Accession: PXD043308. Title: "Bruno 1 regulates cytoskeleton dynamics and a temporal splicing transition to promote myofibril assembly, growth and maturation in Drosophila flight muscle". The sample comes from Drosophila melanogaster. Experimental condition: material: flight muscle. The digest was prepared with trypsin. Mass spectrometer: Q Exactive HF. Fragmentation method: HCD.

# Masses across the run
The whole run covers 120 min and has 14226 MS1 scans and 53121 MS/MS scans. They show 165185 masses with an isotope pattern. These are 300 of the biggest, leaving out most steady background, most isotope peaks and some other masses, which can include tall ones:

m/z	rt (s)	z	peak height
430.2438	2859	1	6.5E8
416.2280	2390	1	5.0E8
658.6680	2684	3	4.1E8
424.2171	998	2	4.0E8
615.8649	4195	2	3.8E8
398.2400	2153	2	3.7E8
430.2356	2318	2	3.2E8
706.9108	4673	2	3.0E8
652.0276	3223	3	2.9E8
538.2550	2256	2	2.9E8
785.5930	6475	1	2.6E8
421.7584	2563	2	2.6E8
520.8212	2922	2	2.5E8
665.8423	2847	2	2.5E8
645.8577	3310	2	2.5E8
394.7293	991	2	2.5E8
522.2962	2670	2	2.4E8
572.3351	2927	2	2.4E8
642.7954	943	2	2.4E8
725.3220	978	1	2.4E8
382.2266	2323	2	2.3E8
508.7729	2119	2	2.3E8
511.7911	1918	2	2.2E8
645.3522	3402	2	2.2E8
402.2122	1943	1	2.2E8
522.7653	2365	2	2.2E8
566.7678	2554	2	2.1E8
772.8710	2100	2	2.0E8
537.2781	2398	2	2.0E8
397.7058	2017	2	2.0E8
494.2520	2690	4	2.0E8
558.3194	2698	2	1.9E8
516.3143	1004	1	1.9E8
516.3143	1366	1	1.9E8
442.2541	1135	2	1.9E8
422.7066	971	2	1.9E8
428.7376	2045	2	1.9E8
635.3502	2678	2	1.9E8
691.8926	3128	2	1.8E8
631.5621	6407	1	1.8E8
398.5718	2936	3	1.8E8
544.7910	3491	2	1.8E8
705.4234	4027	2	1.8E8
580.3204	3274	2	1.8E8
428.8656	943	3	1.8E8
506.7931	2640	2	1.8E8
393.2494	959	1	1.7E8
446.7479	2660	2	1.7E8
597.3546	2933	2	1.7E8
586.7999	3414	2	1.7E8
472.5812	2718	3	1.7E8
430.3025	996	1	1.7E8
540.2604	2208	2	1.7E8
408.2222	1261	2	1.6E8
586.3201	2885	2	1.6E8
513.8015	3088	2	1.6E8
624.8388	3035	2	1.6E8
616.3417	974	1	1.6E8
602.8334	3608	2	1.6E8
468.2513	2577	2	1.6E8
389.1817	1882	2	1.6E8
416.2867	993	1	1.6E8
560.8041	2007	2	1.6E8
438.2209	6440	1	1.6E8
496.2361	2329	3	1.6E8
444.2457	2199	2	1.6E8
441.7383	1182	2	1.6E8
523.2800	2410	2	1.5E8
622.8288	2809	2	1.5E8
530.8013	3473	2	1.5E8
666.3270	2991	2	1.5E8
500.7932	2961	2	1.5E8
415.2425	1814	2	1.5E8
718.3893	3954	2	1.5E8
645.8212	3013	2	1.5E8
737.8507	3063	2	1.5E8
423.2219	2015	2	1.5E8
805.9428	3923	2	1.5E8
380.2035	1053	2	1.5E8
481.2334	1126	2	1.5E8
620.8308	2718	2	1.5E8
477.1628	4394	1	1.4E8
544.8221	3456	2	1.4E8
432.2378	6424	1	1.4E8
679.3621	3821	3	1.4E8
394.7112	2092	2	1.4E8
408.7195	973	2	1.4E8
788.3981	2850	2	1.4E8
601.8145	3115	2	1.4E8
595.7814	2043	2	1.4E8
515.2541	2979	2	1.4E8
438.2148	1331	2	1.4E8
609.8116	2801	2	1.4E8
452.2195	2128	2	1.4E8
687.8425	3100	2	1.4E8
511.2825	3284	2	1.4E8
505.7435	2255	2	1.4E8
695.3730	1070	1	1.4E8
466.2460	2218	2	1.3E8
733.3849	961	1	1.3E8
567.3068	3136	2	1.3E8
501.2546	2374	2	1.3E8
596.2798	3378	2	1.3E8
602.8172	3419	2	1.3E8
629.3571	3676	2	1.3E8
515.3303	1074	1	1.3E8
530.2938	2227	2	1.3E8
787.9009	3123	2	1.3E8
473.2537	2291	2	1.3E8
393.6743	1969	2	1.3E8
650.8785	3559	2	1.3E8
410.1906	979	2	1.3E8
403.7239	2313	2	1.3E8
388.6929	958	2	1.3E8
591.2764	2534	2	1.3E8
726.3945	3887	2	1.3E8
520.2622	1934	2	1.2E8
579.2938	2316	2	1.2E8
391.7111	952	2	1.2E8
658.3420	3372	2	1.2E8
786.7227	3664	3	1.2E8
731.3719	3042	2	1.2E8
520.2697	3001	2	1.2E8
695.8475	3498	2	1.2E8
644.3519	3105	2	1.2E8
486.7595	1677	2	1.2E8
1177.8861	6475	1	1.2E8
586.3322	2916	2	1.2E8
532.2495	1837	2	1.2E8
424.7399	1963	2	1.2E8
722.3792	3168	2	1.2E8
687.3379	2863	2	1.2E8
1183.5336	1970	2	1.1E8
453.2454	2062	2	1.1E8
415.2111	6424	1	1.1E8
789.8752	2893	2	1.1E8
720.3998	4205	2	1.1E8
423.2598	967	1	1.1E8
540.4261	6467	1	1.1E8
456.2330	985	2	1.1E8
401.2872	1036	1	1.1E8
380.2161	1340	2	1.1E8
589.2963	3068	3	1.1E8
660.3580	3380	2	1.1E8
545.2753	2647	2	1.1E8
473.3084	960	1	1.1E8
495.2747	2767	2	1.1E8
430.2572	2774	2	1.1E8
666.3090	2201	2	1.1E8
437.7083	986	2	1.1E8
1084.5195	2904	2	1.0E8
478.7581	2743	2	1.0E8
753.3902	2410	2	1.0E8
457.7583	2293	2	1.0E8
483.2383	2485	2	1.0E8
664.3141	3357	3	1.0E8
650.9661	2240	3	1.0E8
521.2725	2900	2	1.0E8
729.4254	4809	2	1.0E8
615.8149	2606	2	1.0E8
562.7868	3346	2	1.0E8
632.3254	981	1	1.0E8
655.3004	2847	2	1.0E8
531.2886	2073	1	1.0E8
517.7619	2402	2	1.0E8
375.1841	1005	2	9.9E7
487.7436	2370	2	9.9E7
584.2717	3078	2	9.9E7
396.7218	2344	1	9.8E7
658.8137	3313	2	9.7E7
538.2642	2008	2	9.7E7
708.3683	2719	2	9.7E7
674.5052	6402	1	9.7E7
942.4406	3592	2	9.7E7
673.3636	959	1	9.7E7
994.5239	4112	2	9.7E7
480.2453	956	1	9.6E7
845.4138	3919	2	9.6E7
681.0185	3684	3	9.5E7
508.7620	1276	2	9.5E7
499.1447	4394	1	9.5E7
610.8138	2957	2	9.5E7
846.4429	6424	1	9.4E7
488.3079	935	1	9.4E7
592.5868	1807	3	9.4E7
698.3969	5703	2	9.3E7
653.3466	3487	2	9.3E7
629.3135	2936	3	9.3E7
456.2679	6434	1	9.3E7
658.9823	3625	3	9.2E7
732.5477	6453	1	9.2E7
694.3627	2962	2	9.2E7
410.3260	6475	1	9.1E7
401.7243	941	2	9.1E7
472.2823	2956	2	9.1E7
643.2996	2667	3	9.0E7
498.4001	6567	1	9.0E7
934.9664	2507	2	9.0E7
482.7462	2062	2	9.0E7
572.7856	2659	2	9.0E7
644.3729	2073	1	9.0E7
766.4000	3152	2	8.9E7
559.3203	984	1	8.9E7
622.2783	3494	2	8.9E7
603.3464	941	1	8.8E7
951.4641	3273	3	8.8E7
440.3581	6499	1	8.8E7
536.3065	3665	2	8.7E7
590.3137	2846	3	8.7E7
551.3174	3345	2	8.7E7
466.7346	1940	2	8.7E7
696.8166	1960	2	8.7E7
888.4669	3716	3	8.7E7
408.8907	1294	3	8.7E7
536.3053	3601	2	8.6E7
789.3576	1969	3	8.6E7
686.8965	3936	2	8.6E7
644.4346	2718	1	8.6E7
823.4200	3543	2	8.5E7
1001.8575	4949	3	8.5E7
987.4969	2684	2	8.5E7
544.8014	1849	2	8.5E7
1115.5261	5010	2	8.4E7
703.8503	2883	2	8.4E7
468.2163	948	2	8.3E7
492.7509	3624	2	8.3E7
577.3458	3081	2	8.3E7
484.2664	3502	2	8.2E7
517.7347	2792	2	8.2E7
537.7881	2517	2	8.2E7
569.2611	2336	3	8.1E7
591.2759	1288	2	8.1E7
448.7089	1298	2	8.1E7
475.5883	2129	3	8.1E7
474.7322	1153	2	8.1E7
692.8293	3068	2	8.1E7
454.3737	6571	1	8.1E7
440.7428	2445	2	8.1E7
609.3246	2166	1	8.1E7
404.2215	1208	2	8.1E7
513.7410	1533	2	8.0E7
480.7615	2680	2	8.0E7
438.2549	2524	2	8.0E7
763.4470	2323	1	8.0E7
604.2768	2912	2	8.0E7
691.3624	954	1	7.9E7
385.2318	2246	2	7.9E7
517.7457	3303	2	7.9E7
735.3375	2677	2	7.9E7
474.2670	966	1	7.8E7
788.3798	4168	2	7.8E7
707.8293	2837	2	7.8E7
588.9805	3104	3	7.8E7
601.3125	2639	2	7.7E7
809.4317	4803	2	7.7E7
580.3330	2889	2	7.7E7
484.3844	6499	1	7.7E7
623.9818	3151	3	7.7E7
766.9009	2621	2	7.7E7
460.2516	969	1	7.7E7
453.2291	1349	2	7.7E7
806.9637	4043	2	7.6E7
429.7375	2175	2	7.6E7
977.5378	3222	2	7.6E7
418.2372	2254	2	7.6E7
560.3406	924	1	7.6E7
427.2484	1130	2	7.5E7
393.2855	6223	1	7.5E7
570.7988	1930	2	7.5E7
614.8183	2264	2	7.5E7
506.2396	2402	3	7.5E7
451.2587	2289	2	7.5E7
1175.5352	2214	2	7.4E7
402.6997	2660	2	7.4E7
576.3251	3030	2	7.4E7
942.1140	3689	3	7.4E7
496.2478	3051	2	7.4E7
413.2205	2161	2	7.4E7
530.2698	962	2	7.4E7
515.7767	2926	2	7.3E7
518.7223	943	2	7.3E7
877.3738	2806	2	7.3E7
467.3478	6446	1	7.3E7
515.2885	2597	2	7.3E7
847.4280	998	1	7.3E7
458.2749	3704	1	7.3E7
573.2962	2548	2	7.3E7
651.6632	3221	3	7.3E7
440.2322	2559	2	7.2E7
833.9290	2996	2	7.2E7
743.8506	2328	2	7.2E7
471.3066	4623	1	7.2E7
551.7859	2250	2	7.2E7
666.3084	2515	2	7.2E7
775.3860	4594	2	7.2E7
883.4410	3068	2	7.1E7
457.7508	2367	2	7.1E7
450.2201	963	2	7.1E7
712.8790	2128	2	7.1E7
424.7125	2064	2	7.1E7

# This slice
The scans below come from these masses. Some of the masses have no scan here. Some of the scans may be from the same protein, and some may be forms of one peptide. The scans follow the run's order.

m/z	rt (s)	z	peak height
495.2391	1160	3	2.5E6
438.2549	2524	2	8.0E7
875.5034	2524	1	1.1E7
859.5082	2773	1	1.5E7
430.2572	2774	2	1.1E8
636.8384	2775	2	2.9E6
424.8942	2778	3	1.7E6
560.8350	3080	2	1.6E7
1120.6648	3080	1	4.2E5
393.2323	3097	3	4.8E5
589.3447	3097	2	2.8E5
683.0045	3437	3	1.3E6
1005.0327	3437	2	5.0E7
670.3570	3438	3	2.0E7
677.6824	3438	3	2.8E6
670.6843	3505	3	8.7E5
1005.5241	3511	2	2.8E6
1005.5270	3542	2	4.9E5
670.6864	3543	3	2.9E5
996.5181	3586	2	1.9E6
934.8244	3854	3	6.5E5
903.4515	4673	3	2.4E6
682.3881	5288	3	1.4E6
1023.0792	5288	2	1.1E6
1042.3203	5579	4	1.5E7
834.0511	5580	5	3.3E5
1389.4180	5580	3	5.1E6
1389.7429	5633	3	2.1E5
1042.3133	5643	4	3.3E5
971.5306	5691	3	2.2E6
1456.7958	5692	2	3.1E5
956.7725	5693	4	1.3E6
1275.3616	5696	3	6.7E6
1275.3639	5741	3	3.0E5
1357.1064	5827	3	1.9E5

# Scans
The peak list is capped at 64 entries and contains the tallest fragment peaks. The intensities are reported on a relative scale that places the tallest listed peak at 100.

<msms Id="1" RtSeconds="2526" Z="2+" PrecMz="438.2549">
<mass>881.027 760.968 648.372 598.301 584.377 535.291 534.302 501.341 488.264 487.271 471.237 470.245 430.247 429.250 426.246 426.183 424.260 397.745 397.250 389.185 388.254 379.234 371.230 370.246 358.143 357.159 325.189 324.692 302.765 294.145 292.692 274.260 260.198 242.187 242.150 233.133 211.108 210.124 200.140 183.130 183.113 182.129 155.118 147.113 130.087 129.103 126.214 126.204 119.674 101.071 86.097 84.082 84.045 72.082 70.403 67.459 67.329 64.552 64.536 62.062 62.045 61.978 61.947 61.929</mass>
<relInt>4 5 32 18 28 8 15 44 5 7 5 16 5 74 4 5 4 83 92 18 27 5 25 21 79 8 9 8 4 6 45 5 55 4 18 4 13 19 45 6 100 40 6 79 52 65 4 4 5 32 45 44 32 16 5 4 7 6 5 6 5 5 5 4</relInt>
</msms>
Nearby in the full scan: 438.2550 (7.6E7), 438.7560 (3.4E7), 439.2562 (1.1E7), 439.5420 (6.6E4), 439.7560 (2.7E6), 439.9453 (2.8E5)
Sequences that fit:
1. QVM(ox)LQLK 99%
From: Fat-body protein 1 (Fbp1, Q04691)
Fragment matches:
imm(V)	72.082
imm(Q-NH3)	84.045
imm(K-NH3)	84.082
imm(L/I)	86.097
a1	101.071
y1-H2O	129.103
y1-NH3	130.087
y1	147.113
a2	200.140
b2-H2O	210.124
b2-NH3	211.108
internal LQ	242.150
y2-H2O	242.187
y2	260.198
y5-CH4SO++	292.692
y5++	324.692
b3-H2O	357.159
b3-NH3	358.143
y3-H2O	370.246
y3-NH3	371.230
y3	388.254
internal M(ox)LQ	389.185
b4-CH4SO	424.260
p-H2O++	429.250
b4-H2O	470.245
y4	501.341
y5-CH4SO	584.377
b5-H2O	598.301
y5	648.372

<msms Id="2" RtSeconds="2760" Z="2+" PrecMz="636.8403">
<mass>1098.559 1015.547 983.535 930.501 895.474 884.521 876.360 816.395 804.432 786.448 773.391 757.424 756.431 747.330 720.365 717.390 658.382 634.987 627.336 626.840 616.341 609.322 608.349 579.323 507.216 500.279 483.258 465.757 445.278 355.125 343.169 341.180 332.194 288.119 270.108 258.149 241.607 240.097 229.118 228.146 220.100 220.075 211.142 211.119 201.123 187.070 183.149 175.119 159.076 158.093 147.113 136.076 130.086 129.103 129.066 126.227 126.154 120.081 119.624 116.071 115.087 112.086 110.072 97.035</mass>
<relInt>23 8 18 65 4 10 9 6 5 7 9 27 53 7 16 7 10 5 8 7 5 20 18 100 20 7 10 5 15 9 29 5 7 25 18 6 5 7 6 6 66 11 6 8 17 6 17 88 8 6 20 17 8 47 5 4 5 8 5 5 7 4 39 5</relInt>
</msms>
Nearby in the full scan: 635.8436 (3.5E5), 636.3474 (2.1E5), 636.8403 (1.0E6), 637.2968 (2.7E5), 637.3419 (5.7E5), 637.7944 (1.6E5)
Sequences that fit:
1. DARPLGYPLDR 99%
From: Fat-body protein 1 (Fbp1, Q04691)
Fragment matches:
imm(R-NH3)	112.086
imm(Y)	136.076
y1-NH3	158.093
a2	159.076
y1	175.119
b2	187.070
b3	343.169
y8++	465.757
y4-NH3	483.258
y4	500.279
y10++	579.323
y6	720.365
b7	773.391
y8	930.501
b9	983.535
b10	1098.559

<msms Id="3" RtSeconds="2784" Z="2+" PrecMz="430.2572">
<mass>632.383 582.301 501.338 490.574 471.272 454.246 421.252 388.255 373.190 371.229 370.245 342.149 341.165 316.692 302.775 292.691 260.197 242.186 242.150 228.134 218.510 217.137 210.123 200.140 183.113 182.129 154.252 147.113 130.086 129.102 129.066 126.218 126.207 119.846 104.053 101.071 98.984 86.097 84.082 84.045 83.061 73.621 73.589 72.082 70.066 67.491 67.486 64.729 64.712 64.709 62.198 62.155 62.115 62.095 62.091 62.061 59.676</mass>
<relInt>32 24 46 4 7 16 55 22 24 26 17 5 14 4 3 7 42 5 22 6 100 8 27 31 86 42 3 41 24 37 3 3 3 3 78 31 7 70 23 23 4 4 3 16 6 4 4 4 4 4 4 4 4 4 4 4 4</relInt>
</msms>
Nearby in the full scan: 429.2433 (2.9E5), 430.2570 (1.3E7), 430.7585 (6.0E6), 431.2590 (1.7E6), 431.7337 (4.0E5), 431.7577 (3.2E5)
Compared with scan 1, the neutral mass is about 16.00 Da lighter. Shared peaks include that scan's y1, y2, y3 and y4. Shifted by that mass, divided by the ion's charge: scan 1's y5 to 632.383, y5++ to 316.692.
Sequences that fit:
1. QVMLQLK 99%
From: Fat-body protein 1 (Fbp1, Q04691)
Fragment matches:
imm(V)	72.082
imm(Q-NH3)	84.045
imm(K-NH3)	84.082
imm(L/I)	86.097
a1	101.071
imm(M)	104.053
y1-H2O	129.102
y1-NH3	130.086
y1	147.113
a2	200.140
b2-H2O	210.123
b2	228.134
internal LQ	242.150
y2-H2O	242.186
y2	260.197
y5++	316.692
b3-H2O	341.165
b3-NH3	342.149
y3-H2O	370.245
y3-NH3	371.229
internal MLQ	373.190
y3	388.255
p-H2O++	421.252
b4-H2O	454.246
y4	501.338
b5-H2O	582.301
y5	632.383

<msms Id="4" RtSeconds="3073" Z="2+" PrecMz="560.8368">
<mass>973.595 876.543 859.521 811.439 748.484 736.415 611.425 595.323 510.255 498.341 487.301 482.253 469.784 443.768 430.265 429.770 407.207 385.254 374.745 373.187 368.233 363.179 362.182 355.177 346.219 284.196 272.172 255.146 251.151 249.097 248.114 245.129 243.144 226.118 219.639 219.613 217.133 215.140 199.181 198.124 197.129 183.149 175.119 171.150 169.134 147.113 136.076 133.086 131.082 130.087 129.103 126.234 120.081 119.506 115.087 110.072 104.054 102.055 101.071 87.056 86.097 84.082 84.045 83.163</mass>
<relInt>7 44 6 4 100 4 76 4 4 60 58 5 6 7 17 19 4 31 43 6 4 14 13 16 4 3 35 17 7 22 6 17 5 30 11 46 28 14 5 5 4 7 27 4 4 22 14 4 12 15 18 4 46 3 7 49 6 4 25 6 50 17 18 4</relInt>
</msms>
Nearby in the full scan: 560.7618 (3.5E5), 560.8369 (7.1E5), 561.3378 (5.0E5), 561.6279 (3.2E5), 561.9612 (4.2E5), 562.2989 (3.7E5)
Sequences that fit:
1. FPQHLLLPR 99%
From: Fat-body protein 1 (Fbp1, Q04691)
Fragment matches:
imm(Q-NH3)	84.045
imm(L/I)	86.097
imm(Q)	101.071
imm(H)	110.072
imm(F)	120.081
y1	175.119
internal PQ-CO	198.124
a2	217.133
internal PQ	226.118
b2	245.129
internal HL	251.151
y2-NH3	255.146
y2	272.172
b3-H2O	355.177
internal PQH	363.179
y3-NH3	368.233
b3	373.187
y6++	374.745
y3	385.254
y7-NH3++	430.265
y8++	487.301
y4	498.341
y5	611.425
b6	736.415
y6	748.484
y7-NH3	859.521
y7	876.543
y8	973.595

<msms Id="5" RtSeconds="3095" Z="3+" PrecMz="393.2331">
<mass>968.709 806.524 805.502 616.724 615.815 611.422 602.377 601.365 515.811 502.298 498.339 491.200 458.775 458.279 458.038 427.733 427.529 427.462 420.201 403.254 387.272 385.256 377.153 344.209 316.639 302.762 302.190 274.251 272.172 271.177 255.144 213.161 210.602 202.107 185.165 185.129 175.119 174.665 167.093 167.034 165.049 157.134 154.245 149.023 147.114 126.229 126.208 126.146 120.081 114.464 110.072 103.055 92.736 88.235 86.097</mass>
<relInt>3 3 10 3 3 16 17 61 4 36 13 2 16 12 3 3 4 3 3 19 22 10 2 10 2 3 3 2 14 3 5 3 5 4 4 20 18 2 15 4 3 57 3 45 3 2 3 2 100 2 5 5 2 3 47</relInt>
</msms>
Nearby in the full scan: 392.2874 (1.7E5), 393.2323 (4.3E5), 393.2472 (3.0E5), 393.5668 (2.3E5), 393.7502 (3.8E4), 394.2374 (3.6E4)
Compared with scan 4, this peptide measures about 57.02 Da heavier. The peaks in common include that scan's y1, y2, y3, y4 and y5. Shifted by that mass, divided by the ion's charge: that scan's y6 to 805.502, y6++ to 403.254, y8++ to 515.811.
Sequences that fit:
1. FPQH(cam)LLLPR 90%
From: Fat-body protein 1 (Fbp1, Q04691)
Fragment matches:
imm(L/I)	86.097
imm(H)	110.072
imm(F)	120.081
y1	175.119
y2-NH3	255.144
y2	272.172
y8+++	344.209
y3	385.256
y6++	403.254
internal PQH(cam)	420.201
y7-NH3++	458.775
y4	498.339
y8++	515.811
y5	611.422
y6	805.502

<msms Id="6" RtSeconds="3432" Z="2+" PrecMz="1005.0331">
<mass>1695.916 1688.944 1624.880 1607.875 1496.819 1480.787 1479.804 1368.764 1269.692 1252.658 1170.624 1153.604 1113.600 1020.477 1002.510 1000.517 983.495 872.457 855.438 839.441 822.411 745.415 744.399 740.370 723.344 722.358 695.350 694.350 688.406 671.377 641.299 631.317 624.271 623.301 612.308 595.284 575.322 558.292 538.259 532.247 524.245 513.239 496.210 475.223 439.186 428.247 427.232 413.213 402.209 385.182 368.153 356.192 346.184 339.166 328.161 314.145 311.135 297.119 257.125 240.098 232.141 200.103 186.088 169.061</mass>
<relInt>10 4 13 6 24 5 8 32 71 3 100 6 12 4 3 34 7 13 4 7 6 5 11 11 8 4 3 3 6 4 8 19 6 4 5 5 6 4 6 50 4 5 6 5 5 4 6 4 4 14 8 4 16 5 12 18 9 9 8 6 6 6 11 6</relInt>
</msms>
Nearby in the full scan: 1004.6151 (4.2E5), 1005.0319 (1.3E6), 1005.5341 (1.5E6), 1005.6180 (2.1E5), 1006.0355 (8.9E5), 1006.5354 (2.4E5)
Sequences that fit:
1. GQQAQQVVGIQQLVGENGR 99%
From: Fat-body protein 1 (Fbp1, Q04691)
Fragment matches:
b2-NH3	169.061
b2	186.088
internal QA	200.103
y2	232.141
internal QQ	257.125
b3-NH3	297.119
b3	314.145
internal QQA	328.161
y3	346.184
internal QQV	356.192
b4-NH3	368.153
b4	385.182
internal AQQV	427.232
y4	475.223
b5-NH3	496.210
b5	513.239
y5	532.247
b6-NH3	624.271
y6	631.317
b6	641.299
b7-H2O	722.358
b7-NH3	723.344
b7	740.370
y7	744.399
b8-NH3	822.411
b8	839.441
y8-NH3	855.438
y8	872.457
y9-NH3	983.495
y9	1000.517
y10	1113.600
y11-NH3	1153.604
y11	1170.624
y12-NH3	1252.658
y12	1269.692
y13	1368.764
y14-NH3	1479.804
y14	1496.819
y15	1624.880
y16	1695.916

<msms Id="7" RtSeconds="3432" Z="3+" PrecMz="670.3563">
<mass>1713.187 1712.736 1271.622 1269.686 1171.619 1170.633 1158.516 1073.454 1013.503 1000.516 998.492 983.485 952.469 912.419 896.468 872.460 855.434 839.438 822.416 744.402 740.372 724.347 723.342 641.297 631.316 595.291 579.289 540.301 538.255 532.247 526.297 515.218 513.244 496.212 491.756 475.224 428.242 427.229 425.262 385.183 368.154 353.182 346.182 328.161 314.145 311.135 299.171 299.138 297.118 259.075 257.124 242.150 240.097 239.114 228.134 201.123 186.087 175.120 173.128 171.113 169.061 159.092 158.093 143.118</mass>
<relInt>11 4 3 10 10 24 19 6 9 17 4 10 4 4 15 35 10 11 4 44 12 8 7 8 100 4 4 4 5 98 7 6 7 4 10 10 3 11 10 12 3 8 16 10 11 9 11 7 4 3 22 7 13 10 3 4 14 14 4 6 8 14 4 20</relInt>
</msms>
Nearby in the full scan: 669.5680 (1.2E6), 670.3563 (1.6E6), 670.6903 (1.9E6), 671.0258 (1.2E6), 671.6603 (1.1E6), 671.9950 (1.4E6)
Same neutral mass as scan 6, at another charge and at about the same time. Recurring here: scan 6's y4, y5, y6, y7, y8, y9, y11 and y12.
Sequences that fit:
1. GQQAQQVVGIQQLVGENGR 99%
From: Fat-body protein 1 (Fbp1, Q04691)
Fragment matches:
internal GI-CO	143.118
a2	158.093
b2-NH3	169.061
internal GI	171.113
y1	175.120
b2	186.087
internal QV	228.134
internal IQ	242.150
internal QQ	257.124
b3-NH3	297.118
internal GIQ	299.171
b3	314.145
internal QQA	328.161
y3	346.182
b4-NH3	368.154
b4	385.183
internal AQQV	427.229
y4	475.224
y9-H2O++	491.756
b5-NH3	496.212
b5	513.244
y5-NH3	515.218
y5	532.247
y6	631.316
b6	641.297
b7-NH3	723.342
b7	740.372
y7	744.402
b8-NH3	822.416
b8	839.438
y8-NH3	855.434
y8	872.460
b9	896.468
y9-NH3	983.485
y9	1000.516
y11	1170.633
y12	1269.686

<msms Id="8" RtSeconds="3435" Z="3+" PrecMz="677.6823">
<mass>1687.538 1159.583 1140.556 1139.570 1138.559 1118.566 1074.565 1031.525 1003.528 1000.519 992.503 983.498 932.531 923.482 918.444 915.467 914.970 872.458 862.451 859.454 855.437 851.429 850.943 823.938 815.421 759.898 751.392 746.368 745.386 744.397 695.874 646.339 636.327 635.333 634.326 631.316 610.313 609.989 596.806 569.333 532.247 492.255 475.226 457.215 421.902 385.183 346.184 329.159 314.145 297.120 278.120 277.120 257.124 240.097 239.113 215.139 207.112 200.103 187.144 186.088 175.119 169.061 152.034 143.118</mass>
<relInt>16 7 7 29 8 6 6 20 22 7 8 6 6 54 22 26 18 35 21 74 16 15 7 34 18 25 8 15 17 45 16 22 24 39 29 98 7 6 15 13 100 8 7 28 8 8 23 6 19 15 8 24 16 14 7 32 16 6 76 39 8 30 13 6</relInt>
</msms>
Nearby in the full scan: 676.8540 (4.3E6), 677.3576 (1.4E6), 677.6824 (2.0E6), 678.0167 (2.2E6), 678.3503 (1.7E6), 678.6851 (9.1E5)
Sequences that fit: no reliable match

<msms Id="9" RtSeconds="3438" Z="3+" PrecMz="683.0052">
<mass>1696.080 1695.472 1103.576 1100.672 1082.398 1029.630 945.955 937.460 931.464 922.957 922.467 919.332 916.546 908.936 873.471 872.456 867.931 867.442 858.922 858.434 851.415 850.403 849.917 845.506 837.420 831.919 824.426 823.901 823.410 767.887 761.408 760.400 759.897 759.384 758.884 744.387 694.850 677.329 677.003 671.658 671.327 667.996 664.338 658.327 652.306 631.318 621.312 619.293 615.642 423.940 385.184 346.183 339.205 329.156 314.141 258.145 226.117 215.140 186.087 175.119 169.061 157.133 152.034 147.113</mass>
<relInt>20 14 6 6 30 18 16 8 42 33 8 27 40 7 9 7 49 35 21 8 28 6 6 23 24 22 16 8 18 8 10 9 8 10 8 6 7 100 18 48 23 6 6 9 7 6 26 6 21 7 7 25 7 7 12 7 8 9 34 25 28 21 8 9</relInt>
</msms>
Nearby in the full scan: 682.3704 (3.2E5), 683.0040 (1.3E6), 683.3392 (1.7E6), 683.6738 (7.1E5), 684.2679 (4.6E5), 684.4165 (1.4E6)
Sequences that fit: no confident match

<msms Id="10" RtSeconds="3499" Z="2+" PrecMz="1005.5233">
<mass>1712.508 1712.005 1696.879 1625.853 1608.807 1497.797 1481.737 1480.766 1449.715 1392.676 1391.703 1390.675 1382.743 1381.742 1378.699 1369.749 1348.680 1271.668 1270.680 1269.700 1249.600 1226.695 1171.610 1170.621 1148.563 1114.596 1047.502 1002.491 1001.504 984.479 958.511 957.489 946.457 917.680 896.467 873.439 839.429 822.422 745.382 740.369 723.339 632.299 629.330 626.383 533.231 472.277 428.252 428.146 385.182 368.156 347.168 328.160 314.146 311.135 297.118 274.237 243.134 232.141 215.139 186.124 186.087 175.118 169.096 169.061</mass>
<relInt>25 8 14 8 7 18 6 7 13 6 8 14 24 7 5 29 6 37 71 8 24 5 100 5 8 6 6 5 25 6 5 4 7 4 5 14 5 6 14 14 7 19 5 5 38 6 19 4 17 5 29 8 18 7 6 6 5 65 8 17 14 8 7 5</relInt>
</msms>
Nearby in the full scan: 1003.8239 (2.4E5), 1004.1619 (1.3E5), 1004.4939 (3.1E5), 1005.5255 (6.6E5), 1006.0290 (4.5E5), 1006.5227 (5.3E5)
Against scan 6, the neutral mass is about 0.98 Da heavier. Recurring here: scan 6's b2, b3, b4, b7, b8 and y2. Shifted by that mass: that scan's y3 to 347.168, y5 to 533.231, y6 to 632.299, y7 to 745.382, y8 to 873.439.
Sequences that fit:
1. GQQAQQVVGIQQLVGEN(deam)GR 99%
From: Fat-body protein 1 (Fbp1, Q04691)
Fragment matches:
b2-NH3	169.061
y1	175.118
b2	186.087
y2	232.141
b3-NH3	297.118
b3	314.146
internal QQA	328.160
y3	347.168
b4-NH3	368.156
b4	385.182
y5	533.231
y6	632.299
b7-NH3	723.339
b7	740.369
y7	745.382
b8-NH3	822.422
b8	839.429
y8	873.439
b9	896.467
y9-NH3	984.479
y9	1001.504
y10	1114.596
y11	1171.610
y12	1270.680
y13	1369.749
y14-NH3	1480.766
y14	1497.797
y15-NH3	1608.807
y15	1625.853
y16	1696.879

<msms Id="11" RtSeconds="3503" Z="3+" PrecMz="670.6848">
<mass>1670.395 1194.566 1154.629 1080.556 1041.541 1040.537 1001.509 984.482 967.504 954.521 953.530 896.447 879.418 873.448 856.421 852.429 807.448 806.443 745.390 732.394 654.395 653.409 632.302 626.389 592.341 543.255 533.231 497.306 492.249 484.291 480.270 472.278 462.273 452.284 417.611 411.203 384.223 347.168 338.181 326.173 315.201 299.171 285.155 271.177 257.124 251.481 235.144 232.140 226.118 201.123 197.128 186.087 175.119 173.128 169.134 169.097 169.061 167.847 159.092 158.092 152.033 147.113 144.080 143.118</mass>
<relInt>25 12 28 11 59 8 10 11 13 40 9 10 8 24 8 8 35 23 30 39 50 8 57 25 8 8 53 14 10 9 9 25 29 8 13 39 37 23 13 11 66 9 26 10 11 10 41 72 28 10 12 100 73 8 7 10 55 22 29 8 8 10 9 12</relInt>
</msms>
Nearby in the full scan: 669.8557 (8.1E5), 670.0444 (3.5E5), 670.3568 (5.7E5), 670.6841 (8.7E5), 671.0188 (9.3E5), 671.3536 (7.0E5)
The same neutral mass as scan 10, at another charge and at about the same time. Shared peaks include that scan's y1, y2, y3, y5, y6, y7, y8 and y9.
Sequences that fit:
1. GQQAQQVVGIQQLVGEN(deam)GR 99%
From: Fat-body protein 1 (Fbp1, Q04691)
Fragment matches:
a2	158.092
b2-NH3	169.061
y1	175.119
b2	186.087
y2	232.140
internal GIQ	299.171
y3	347.168
internal QVVG	384.223
y9-H2O++	492.249
y5	533.231
y6	632.302
y7	745.390
y8-NH3	856.421
y8	873.448
b9-NH3	879.418
b9	896.447
y9-NH3	984.482
y9	1001.509

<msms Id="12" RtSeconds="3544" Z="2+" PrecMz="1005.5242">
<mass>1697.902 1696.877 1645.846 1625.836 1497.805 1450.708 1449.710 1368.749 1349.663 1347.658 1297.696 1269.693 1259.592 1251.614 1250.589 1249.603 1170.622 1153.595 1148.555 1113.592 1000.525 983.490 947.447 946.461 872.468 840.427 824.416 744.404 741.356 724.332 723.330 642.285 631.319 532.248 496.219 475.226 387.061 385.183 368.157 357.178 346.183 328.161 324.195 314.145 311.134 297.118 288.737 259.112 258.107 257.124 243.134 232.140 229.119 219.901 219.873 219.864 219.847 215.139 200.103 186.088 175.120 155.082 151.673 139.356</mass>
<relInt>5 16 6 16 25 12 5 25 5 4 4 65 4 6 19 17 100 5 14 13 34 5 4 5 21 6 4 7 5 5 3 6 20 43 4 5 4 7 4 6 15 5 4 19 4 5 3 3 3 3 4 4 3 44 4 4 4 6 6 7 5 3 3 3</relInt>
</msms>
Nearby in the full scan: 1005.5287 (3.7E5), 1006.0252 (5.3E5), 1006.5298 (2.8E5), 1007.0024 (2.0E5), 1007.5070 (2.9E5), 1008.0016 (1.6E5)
Same neutral mass as scan 11, at another charge. A modification may sit on another residue here, which would move the fragments between the two sites. The peaks in common include that scan's b2, y1 and y2.
Sequences that fit:
1. GQQAQQ(deam)VVGIQQLVGENGR 95%
From: Fat-body protein 1 (Fbp1, Q04691)
Fragment matches:
y1	175.120
b2	186.088
internal QA	200.103
internal Q(deam)V	229.119
y2	232.140
internal QQ	257.124
internal QQ(deam)	258.107
b3-NH3	297.118
b3	314.145
internal QQA	328.161
y3	346.183
internal QQ(deam)V	357.178
b4-NH3	368.157
b4	385.183
y4	475.226
b5-NH3	496.219
y5	532.248
y6	631.319
b6	642.285
b7-H2O	723.330
b7-NH3	724.332
b7	741.356
y7	744.404
b8	840.427
y8	872.468
y9-NH3	983.490
y9	1000.525
y10	1113.592
y11-NH3	1153.595
y11	1170.622
b12-NH3	1249.603
y12	1269.693
y13	1368.749
y14	1497.805
y15	1625.836
y16	1696.877

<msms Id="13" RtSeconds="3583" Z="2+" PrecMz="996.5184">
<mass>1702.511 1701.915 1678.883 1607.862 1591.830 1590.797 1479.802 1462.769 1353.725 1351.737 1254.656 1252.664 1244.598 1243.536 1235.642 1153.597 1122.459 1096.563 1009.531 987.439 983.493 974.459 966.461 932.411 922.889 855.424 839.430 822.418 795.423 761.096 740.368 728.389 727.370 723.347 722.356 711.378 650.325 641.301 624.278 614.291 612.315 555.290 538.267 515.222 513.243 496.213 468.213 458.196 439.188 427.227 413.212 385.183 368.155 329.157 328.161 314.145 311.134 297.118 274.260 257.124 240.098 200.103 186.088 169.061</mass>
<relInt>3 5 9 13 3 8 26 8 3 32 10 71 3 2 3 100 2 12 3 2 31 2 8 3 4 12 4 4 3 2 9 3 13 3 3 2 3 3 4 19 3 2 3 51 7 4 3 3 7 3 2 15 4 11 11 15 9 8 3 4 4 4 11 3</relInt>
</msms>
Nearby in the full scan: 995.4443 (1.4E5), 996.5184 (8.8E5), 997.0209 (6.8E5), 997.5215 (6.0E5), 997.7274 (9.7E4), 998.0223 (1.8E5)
Relative to scan 7, this peptide measures about 17.02 Da lighter. Shared peaks include that scan's b2, b3, b4, b5, b6, b7 and b8. Shifted by that mass: scan 7's y3 to 329.157, y4 to 458.196, y5 to 515.222, y6 to 614.291, y7 to 727.370.
Sequences that fit:
1. GQQAQQVVGIQQLVGEN(-nh3)GR 70%
From: Fat-body protein 1 (Fbp1, Q04691), if the peptide is right
Fragment matches:
b2-NH3	169.061
b2	186.088
internal QA	200.103
internal QQ	257.124
b3-NH3	297.118
b3	314.145
internal QQA	328.161
y3	329.157
b4-NH3	368.155
b4	385.183
y4	458.196
b5-NH3	496.213
b5	513.243
y5	515.222
y6	614.291
b6-NH3	624.278
b6	641.301
b7-H2O	722.356
b7-NH3	723.347
y7	727.370
b7	740.368
y15-H2O++	795.423
b8-NH3	822.418
b8	839.430
y8	855.424
y9-NH3	966.461
y9	983.493
b10	1009.531
y10	1096.563
y11	1153.597
y12-NH3	1235.642
y12	1252.664
y13	1351.737
y14-NH3	1462.769
y14	1479.802
y15	1607.862
y16	1678.883

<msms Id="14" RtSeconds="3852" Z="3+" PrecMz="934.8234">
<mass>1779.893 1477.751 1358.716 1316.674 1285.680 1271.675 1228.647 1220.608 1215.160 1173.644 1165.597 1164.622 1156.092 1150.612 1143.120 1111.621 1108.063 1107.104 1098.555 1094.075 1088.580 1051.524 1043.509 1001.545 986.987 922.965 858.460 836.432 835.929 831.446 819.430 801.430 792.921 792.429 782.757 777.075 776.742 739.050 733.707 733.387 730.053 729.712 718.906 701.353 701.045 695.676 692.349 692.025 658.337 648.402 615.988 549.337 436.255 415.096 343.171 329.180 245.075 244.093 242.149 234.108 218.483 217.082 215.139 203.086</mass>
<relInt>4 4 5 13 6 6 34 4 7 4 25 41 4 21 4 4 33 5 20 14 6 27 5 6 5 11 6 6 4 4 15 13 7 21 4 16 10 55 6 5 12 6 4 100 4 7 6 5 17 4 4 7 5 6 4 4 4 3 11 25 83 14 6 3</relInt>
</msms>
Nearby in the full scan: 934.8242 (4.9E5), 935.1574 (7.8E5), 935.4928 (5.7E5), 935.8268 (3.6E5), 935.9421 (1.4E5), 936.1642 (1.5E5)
Sequences that fit:
1. DARPLGYPLDRPIHNEQELLQLTN 90%
From: Fat-body protein 1 (Fbp1, Q04691)
Fragment matches:
y2-NH3	217.082
y2	234.108
y3-H2O	329.180
b3	343.171
b14-H2O++	792.429
b14-NH3++	792.921
b14++	801.430
b15++	858.460
b16++	922.965
b17++	986.987
b18++	1051.524
b10	1098.555
b19++	1108.063
b20-NH3++	1156.092
b20++	1164.622
b21++	1228.647

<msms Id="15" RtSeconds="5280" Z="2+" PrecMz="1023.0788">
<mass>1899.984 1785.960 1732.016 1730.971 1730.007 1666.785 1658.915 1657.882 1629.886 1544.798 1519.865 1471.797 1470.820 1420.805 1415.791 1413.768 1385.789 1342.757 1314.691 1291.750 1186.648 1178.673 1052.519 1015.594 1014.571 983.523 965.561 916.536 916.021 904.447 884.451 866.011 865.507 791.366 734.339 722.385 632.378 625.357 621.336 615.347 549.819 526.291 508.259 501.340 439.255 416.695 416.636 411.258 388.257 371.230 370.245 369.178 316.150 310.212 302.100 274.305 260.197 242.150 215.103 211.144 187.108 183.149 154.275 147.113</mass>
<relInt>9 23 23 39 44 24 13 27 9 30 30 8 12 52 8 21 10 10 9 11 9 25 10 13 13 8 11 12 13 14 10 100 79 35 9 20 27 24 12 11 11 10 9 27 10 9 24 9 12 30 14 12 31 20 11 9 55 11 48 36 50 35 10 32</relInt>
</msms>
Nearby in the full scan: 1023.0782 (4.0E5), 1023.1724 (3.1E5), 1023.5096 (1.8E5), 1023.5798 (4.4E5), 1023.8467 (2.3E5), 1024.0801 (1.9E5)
Compared with scan 3, the neutral mass is about 1185.64 Da heavier. The peaks in common include scan 3's y1, y2, y3, y4 and y5. Moved by the same mass: scan 3's b2 to 1413.768 (b12 here).
Sequences that fit:
1. DVTPLVEIYRQVMLQLK 99%
From: Fat-body protein 1 (Fbp1, Q04691)
Fragment matches:
y1	147.113
internal PL-CO	183.149
a2	187.108
internal PL	211.144
b2	215.103
internal LQ	242.150
y2	260.197
internal PLV	310.212
b3	316.150
y3-H2O	370.245
y3-NH3	371.230
y3	388.257
internal VTPL	411.258
internal PLVE	439.255
y4	501.340
b5	526.291
y5-NH3	615.347
b6	625.357
y5	632.378
y14++	865.507
y14++ isotope	866.011
y15++	916.021
y16++	965.561
p-NH3++	1014.571
y8	1015.594
y9	1178.673
b10	1186.648
y10	1291.750
b11	1314.691
b12	1413.768
y11	1420.805
y12	1519.865
b13	1544.798
b14	1657.882
y14	1730.007
b15	1785.960

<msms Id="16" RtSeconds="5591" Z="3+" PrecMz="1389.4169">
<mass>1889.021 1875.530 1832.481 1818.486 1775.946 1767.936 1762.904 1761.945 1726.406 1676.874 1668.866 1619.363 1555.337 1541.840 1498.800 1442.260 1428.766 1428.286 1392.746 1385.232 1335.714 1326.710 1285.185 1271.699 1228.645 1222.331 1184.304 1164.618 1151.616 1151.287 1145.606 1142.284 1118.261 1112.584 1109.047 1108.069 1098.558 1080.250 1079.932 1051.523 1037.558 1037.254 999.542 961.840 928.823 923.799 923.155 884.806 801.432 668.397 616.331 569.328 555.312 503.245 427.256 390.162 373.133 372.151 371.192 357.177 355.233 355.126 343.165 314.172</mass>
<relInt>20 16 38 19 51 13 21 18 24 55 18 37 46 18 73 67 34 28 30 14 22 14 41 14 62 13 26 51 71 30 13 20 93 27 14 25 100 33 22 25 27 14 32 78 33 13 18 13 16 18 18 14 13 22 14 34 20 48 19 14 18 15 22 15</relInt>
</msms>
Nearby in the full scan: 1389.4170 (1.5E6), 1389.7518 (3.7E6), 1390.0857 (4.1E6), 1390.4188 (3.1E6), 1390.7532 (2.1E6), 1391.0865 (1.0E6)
Against scan 14, this peptide measures about 1363.78 Da heavier. Recurring here: scan 14's b10, b14++, b18++, b19++, b20++ and b21++.
Sequences that fit:
1. DARPLGYPLDRPIHNEQELLQLTNVLLQDVVIIQEN 99%
From: Fat-body protein 1 (Fbp1, Q04691)
Fragment matches:
internal DVV	314.172
internal LLQ	355.233
internal LQD	357.177
internal QEL	371.192
y3-H2O	372.151
y3-NH3	373.133
y3	390.162
internal DVVI	427.256
y4	503.245
y5	616.331
b14++	801.432
b18++	1051.523
b10	1098.558
b19++	1108.069
b20++	1164.618
b21++	1228.645
b22++	1285.185
b23-H2O++	1326.710
b23++	1335.714
b24++	1392.746
b25++	1442.260
b26++	1498.800
b27++	1555.337
b28++	1619.363
b29++	1676.874
b30++	1726.406
b31++	1775.946
b32++	1832.481
b33++	1889.021

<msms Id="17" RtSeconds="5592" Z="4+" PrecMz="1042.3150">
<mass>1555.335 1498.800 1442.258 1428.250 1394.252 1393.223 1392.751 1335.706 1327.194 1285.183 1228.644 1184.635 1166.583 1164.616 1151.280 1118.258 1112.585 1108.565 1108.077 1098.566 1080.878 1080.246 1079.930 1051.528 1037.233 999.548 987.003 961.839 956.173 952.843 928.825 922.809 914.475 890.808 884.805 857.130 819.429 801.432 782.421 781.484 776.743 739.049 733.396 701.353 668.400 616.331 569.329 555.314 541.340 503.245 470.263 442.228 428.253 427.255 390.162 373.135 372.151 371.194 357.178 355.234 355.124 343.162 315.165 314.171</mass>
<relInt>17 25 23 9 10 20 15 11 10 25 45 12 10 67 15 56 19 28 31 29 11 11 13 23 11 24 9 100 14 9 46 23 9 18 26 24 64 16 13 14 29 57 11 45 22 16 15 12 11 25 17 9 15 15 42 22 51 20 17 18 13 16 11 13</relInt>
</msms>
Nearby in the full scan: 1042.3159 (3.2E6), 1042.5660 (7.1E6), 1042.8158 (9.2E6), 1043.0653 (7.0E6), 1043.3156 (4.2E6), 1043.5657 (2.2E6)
Same neutral mass as scan 16, in a different charge state and at about the same time. Shared peaks include that scan's b23++, b24++, b25++, b26++, b27++, y3, y4 and y5.
Sequences that fit:
1. DARPLGYPLDRPIHNEQELLQLTNVLLQDVVIIQEN 99%
From: Fat-body protein 1 (Fbp1, Q04691)
Fragment matches:
internal DVV	314.171
internal TNV	315.165
internal QDV	343.162
internal LLQ	355.234
internal LQD	357.178
internal QEL	371.194
y3-H2O	372.151
y3-NH3	373.135
y3	390.162
internal DVVI	427.255
internal LTNV	428.253
internal QDVV	442.228
internal LLQD	470.263
y4	503.245
y5	616.331
b18+++	701.353
b19+++	739.049
b20+++	776.743
b14++	801.432
b21+++	819.429
b22+++	857.130
b23+++	890.808
b16-NH3++	914.475
b24+++	928.825
b25+++	961.839
b17++	987.003
b26+++	999.548
b27+++	1037.233
b18++	1051.528
b28+++	1079.930
b10	1098.566
b19++	1108.077
b29+++	1118.258
b30+++	1151.280
b20++	1164.616
b21++	1228.644
b22++	1285.183
b23-NH3++	1327.194
b23++	1335.706
b24++	1392.751
b25++	1442.258
b26++	1498.800
b27++	1555.335

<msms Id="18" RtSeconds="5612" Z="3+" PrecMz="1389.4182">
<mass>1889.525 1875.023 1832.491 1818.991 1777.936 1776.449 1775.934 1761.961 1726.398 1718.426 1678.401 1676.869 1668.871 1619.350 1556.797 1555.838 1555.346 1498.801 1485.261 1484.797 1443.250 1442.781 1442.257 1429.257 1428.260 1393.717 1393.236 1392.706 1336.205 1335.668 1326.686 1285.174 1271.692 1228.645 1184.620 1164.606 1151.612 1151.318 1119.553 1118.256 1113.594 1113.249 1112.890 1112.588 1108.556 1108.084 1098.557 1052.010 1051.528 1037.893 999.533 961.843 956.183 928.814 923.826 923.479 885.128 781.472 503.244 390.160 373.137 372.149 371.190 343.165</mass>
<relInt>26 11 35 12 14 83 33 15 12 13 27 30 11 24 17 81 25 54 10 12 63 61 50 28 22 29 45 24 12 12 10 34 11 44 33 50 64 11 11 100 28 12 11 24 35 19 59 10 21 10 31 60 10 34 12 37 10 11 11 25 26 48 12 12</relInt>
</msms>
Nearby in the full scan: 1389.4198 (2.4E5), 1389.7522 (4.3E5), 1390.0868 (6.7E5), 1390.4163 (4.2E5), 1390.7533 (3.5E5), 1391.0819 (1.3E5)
The same neutral mass as scan 17, at another charge and at about the same time. The peaks in common include that scan's b20++, b21++, b22++, b25++, b26++, b27++, y3 and y4.
Sequences that fit:
1. DARPLGYPLDRPIHNEQELLQLTNVLLQDVVIIQEN 90%
From: Fat-body protein 1 (Fbp1, Q04691)
Fragment matches:
internal QEL	371.190
y3-H2O	372.149
y3-NH3	373.137
y3	390.160
y4	503.244
b18++	1051.528
b10	1098.557
b19++	1108.084
b20++	1164.606
b21++	1228.645
b22++	1285.174
b23-H2O++	1326.686
b24++	1392.706
b25++	1442.257
b26++	1498.801
b27++	1555.346
b27++ isotope	1555.838
b28++	1619.350
b29++	1676.869
b30++	1726.398
b31++	1775.934
b31++ isotope	1776.449
b32++	1832.491

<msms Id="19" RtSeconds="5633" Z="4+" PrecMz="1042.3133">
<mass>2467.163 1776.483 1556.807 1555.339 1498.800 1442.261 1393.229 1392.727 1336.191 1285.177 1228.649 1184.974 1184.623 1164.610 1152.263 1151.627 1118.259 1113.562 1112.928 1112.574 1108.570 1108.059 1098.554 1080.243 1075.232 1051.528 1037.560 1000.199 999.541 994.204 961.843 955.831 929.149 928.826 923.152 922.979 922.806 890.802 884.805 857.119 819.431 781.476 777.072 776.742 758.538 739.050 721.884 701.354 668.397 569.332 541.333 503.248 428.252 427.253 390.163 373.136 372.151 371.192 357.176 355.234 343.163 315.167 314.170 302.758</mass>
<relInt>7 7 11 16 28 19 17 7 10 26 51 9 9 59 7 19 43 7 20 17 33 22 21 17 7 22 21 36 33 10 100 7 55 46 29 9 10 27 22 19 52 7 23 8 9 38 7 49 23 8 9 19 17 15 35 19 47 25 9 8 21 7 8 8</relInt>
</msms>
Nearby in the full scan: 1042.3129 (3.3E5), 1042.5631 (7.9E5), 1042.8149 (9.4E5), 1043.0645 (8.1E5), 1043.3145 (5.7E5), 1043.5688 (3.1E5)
Same neutral mass as scan 16, at another charge. The peaks in common include that scan's b21++, b22++, b24++, b25++, b26++, b27++, y3 and y4.
Sequences that fit:
1. DARPLGYPLDRPIHNEQELLQLTNVLLQDVVIIQEN 90%
From: Fat-body protein 1 (Fbp1, Q04691)
Fragment matches:
internal DVV	314.170
internal TNV	315.167
internal QDV	343.163
internal LLQ	355.234
internal LQD	357.176
internal QEL	371.192
y3-H2O	372.151
y3-NH3	373.136
y3	390.163
internal DVVI	427.253
internal LTNV	428.252
y4	503.248
b18+++	701.354
b19+++	739.050
b20+++	776.742
b21+++	819.431
b22+++	857.119
b23+++	890.802
b16++	922.979
b24+++	928.826
b25+++	961.843
b26+++	999.541
b18++	1051.528
b10	1098.554
b19++	1108.059
b19++ isotope	1108.570
b29+++	1118.259
b20++	1164.610
b21++	1228.649
b22++	1285.177
b24++	1392.727
b24++ isotope	1393.229
b25++	1442.261
b26++	1498.800
b27++	1555.339

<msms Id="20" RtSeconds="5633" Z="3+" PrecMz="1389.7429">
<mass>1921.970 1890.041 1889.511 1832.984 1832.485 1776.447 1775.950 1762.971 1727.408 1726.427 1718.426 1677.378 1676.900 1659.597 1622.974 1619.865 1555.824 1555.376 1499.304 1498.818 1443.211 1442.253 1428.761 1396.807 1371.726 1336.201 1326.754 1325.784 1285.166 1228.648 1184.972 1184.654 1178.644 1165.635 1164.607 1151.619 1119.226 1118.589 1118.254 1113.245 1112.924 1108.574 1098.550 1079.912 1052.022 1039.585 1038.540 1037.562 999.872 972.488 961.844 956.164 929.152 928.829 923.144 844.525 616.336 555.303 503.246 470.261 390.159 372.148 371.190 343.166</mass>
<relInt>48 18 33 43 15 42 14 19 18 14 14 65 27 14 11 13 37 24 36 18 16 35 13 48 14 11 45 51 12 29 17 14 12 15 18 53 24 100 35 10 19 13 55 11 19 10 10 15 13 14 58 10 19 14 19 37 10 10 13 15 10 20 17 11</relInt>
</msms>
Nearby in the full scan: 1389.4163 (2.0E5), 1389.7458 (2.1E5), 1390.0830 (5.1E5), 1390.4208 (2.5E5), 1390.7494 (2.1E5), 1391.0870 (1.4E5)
Sequences that fit:
1. DARPLGYPLDRPIHNEQELLQLTN(deam)VLLQDVVIIQEN 30%
2. DARPLGYPLDRPIHNEQELLQLTNVLLQ(deam)DVVIIQEN 25%
3. DARPLGYPLDRPIHN(deam)EQELLQLTNVLLQDVVIIQEN 10%
4. DARPLGYPLDRPIHNEQ(deam)ELLQLTNVLLQDVVIIQEN 5%
From: Fat-body protein 1 (Fbp1, Q04691), if the peptide is right
Fragment matches (first sequence):
b3	343.166
internal QEL	371.190
y3-H2O	372.148
y3	390.159
internal LLQD	470.261
y4	503.246
y5	616.336
b10	1098.550
b20++	1164.607
b21++	1228.648
b22++	1285.166
b26++	1499.304
b27++	1555.824
b28++	1619.865
b29++	1677.378
b30-NH3++	1718.426
b31++	1776.447
b32++	1832.984
b33++	1889.511

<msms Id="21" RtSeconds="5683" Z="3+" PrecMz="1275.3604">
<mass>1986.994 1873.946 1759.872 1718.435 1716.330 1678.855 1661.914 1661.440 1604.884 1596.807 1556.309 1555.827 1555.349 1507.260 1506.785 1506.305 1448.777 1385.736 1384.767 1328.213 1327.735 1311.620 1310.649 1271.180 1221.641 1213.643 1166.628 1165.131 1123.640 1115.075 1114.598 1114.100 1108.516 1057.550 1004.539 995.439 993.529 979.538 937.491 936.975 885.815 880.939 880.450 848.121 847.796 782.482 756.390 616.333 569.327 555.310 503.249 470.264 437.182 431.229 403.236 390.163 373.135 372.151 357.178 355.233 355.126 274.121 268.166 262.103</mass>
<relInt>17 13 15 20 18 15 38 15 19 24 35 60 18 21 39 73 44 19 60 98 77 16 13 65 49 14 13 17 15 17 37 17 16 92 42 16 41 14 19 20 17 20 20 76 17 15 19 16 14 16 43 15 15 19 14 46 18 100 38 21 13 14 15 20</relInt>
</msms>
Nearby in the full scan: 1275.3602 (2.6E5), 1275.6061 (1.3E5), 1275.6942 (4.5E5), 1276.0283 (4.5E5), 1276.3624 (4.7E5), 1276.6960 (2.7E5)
Against scan 19, this peptide measures about 342.16 Da lighter. Recurring here: that scan's y3 and y4. Shifted by that mass, divided by the ion's charge: scan 19's b10 to 756.390 (b7 here), b18++ to 880.450 (b15++ here), b19++ to 936.975 (b16++ here), b20++ to 993.529 (b17++ here), b22++ to 1114.100 (b19++ here).
Sequences that fit:
1. PLGYPLDRPIHNEQELLQLTNVLLQDVVIIQEN 99%
From: Fat-body protein 1 (Fbp1, Q04691)
Fragment matches:
y2	262.103
b3	268.166
internal LLQ	355.233
internal LQD	357.178
y3-H2O	372.151
y3-NH3	373.135
y3	390.163
a4	403.236
b4	431.229
internal LLQD	470.264
y4	503.249
y5	616.333
b7	756.390
b15++	880.450
b16++	936.975
b17++	993.529
y9	1057.550
b19++	1114.100
b19++ isotope	1114.598
b21++	1221.641
b22++	1271.180
b23++	1327.735
b27++	1555.349
b28++	1604.884
b29++	1661.440
b15	1759.872

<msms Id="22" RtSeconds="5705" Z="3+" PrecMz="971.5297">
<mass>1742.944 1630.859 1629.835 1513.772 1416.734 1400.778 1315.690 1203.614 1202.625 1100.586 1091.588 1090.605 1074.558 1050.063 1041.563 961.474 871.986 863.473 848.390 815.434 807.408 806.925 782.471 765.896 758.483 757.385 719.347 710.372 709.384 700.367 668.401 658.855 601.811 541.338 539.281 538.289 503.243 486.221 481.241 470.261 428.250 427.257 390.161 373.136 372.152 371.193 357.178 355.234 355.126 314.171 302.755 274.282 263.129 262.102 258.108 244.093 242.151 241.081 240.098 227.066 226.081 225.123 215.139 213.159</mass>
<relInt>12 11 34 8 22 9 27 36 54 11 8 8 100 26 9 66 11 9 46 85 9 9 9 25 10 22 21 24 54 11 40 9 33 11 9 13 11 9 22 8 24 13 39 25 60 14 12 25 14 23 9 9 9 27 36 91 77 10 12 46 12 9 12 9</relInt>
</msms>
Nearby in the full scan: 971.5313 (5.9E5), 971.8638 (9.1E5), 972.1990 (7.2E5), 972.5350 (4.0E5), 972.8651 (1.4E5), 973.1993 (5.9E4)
Against scan 21, the neutral mass is about 911.49 Da lighter. Shared peaks include scan 21's y2, y3 and y4. Shifted by that mass, divided by the ion's charge: that scan's b15 to 848.390 (b7 here), b21++ to 765.896 (b13++ here), b22++ to 815.434 (b14++ here), b23++ to 871.986 (b15++ here).
Sequences that fit:
1. PIHNEQELLQLTNVLLQDVVIIQEN 99%
From: Fat-body protein 1 (Fbp1, Q04691)
Fragment matches:
internal VL	213.159
internal LT	215.139
internal EQ-H2O	240.098
internal LQ	242.151
y2-H2O	244.093
internal EQ	258.108
y2	262.102
internal DVV	314.171
internal LLQ	355.234
internal LQD	357.178
internal QEL	371.193
y3-H2O	372.152
y3-NH3	373.136
y3	390.161
internal DVVI	427.257
internal LTNV	428.250
internal LLQD	470.261
b8++	481.241
y4-NH3	486.221
y4	503.243
b10++	601.811
b12-NH3++	700.367
b6	719.347
b13-NH3++	757.385
b13++	765.896
b14-NH3++	806.925
b14++	815.434
b7	848.390
b15-NH3++	863.473
b15++	871.986
b8	961.474
b18++	1050.063
b9	1074.558
b19-H2O++	1090.605
b10	1202.625
b11	1315.690
b12	1416.734
b13-NH3	1513.772
b15	1742.944

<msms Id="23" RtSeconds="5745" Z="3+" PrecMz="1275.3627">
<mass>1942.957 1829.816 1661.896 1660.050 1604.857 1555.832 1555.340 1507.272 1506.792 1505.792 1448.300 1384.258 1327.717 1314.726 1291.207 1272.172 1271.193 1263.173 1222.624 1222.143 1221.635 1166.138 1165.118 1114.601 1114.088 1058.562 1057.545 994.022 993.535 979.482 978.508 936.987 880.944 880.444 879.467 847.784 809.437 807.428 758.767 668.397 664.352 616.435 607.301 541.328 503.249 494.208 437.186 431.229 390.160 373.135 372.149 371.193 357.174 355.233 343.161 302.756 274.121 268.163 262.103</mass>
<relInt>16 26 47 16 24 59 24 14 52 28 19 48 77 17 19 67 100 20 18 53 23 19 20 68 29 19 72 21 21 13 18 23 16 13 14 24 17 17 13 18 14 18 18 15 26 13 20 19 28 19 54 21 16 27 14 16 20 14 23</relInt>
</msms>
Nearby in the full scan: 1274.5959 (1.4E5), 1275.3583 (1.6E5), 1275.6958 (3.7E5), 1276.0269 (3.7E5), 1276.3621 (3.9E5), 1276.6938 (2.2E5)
The same precursor as scan 21. Shared peaks include that scan's b22++, b23++, b27++, b28++, y2, y3, y4 and y9.
Sequences that fit:
1. PLGYPLDRPIHNEQELLQLTNVLLQDVVIIQEN 99%
From: Fat-body protein 1 (Fbp1, Q04691)
Fragment matches:
y2	262.103
b3	268.163
internal QDV	343.161
internal LLQ	355.233
internal LQD	357.174
internal QEL	371.193
y3-H2O	372.149
y3-NH3	373.135
y3	390.160
b4	431.229
y4	503.249
b15++	880.444
b15++ isotope	880.944
b16++	936.987
b17++	993.535
y9	1057.545
b19++	1114.088
b21++	1221.635
b21++ isotope	1222.143
b22++	1271.193
b23++	1327.717
b24++	1384.258
b25++	1448.300
b26++	1505.792
b27++	1555.340
b27++ isotope	1555.832
b28++	1604.857

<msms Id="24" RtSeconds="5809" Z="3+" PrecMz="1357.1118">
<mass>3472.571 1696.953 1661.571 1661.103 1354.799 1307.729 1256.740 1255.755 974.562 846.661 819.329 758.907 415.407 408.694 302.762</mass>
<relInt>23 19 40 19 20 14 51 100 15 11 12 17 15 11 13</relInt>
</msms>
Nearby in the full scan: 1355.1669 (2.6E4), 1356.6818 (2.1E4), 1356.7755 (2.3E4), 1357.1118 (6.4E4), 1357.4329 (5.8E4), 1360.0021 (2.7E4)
Sequences that fit:
1. GRPEGLPM(ox)QLLVVVSPLVELQVQDVVPAITIGIGSASLR selected as M+2 60%
From: Fat-body protein 1 (Fbp1, Q04691), if the peptide is right
Fragment matches:
y10	974.562
y13	1255.755
b12	1307.729
y14	1354.799
y17	1696.953

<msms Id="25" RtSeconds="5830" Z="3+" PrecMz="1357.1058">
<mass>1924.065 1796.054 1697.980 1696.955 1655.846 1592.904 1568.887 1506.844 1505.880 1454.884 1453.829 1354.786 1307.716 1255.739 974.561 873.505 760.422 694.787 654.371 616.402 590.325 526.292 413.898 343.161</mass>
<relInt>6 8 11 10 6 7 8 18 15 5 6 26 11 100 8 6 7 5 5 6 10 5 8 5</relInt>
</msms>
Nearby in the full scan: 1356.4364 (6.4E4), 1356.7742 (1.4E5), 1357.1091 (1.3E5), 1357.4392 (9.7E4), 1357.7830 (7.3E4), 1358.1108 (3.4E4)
Sequences that fit:
1. GRPEGLPM(ox)QLLVVVSPLVELQVQDVVPAITIGIGSASLR selected as M+2 85%
From: Fat-body protein 1 (Fbp1, Q04691)
Fragment matches:
internal VQD	343.161
y6	590.325
b12++	654.371
y8	760.422
y9	873.505
y10	974.561
y13	1255.739
b12	1307.716
y14	1354.786
b14	1505.880
y16	1568.887
b15	1592.904
y17	1696.955
y18	1796.054
y19	1924.065

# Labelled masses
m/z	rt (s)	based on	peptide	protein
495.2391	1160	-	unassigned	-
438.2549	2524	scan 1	QVM(ox)LQLK	Fbp1
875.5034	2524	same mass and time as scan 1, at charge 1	QVM(ox)LQLK	Fbp1
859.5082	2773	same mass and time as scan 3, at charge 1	QVMLQLK	Fbp1
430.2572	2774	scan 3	QVMLQLK	Fbp1
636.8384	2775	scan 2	DARPLGYPLDR	Fbp1
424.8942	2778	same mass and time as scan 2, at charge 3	DARPLGYPLDR	Fbp1
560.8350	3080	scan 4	FPQHLLLPR	Fbp1
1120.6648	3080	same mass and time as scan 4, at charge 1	FPQHLLLPR	Fbp1
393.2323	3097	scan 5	FPQH(cam)LLLPR	Fbp1
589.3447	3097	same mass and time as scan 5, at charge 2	FPQH(cam)LLLPR	Fbp1
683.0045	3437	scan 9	unassigned	-
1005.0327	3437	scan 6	GQQAQQVVGIQQLVGENGR	Fbp1
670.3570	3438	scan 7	GQQAQQVVGIQQLVGENGR	Fbp1
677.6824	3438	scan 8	unassigned	-
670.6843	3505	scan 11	GQQAQQVVGIQQLVGEN(deam)GR	Fbp1
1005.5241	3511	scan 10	GQQAQQVVGIQQLVGEN(deam)GR	Fbp1
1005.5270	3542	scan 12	GQQAQQ(deam)VVGIQQLVGENGR	Fbp1
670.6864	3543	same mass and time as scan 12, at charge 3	GQQAQQ(deam)VVGIQQLVGENGR	Fbp1
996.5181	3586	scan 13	GQQAQQVVGIQQLVGEN(-nh3)GR (uncertain)	Fbp1, if the peptide is right
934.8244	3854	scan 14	DARPLGYPLDRPIHNEQELLQLTN	Fbp1
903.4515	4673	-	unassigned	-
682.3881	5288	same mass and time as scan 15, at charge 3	DVTPLVEIYRQVMLQLK	Fbp1
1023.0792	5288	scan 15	DVTPLVEIYRQVMLQLK	Fbp1
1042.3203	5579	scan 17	DARPLGYPLDRPIHNEQELLQLTNVLLQDVVIIQEN	Fbp1
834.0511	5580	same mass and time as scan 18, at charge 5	DARPLGYPLDRPIHNEQELLQLTNVLLQDVVIIQEN	Fbp1
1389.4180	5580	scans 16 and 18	DARPLGYPLDRPIHNEQELLQLTNVLLQDVVIIQEN	Fbp1
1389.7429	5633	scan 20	DARPLGYPLDRPIHNEQELLQLTN(deam)VLLQDVVIIQEN (only a guess)	Fbp1, if the peptide is right
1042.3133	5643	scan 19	DARPLGYPLDRPIHNEQELLQLTNVLLQDVVIIQEN	Fbp1
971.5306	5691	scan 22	PIHNEQELLQLTNVLLQDVVIIQEN	Fbp1
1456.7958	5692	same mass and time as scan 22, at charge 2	PIHNEQELLQLTNVLLQDVVIIQEN	Fbp1
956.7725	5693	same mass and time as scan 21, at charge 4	PLGYPLDRPIHNEQELLQLTNVLLQDVVIIQEN	Fbp1
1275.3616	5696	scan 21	PLGYPLDRPIHNEQELLQLTNVLLQDVVIIQEN	Fbp1
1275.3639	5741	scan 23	PLGYPLDRPIHNEQELLQLTNVLLQDVVIIQEN	Fbp1
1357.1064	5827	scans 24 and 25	GRPEGLPM(ox)QLLVVVSPLVELQVQDVVPAITIGIGSASLR selected as M+2	Fbp1

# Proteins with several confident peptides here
- Scans 1, 2, 3, 4, 5, 6, 7, 10, 11, 12, 14, 15, 16, 17, 18, 19, 21, 22, 23 and 25: 10 peptides of Fat-body protein 1 (Fbp1, Q04691). These scans cover residues 910-1029 of its 1029 residues. Scans 13, 20 and 24 may belong here too.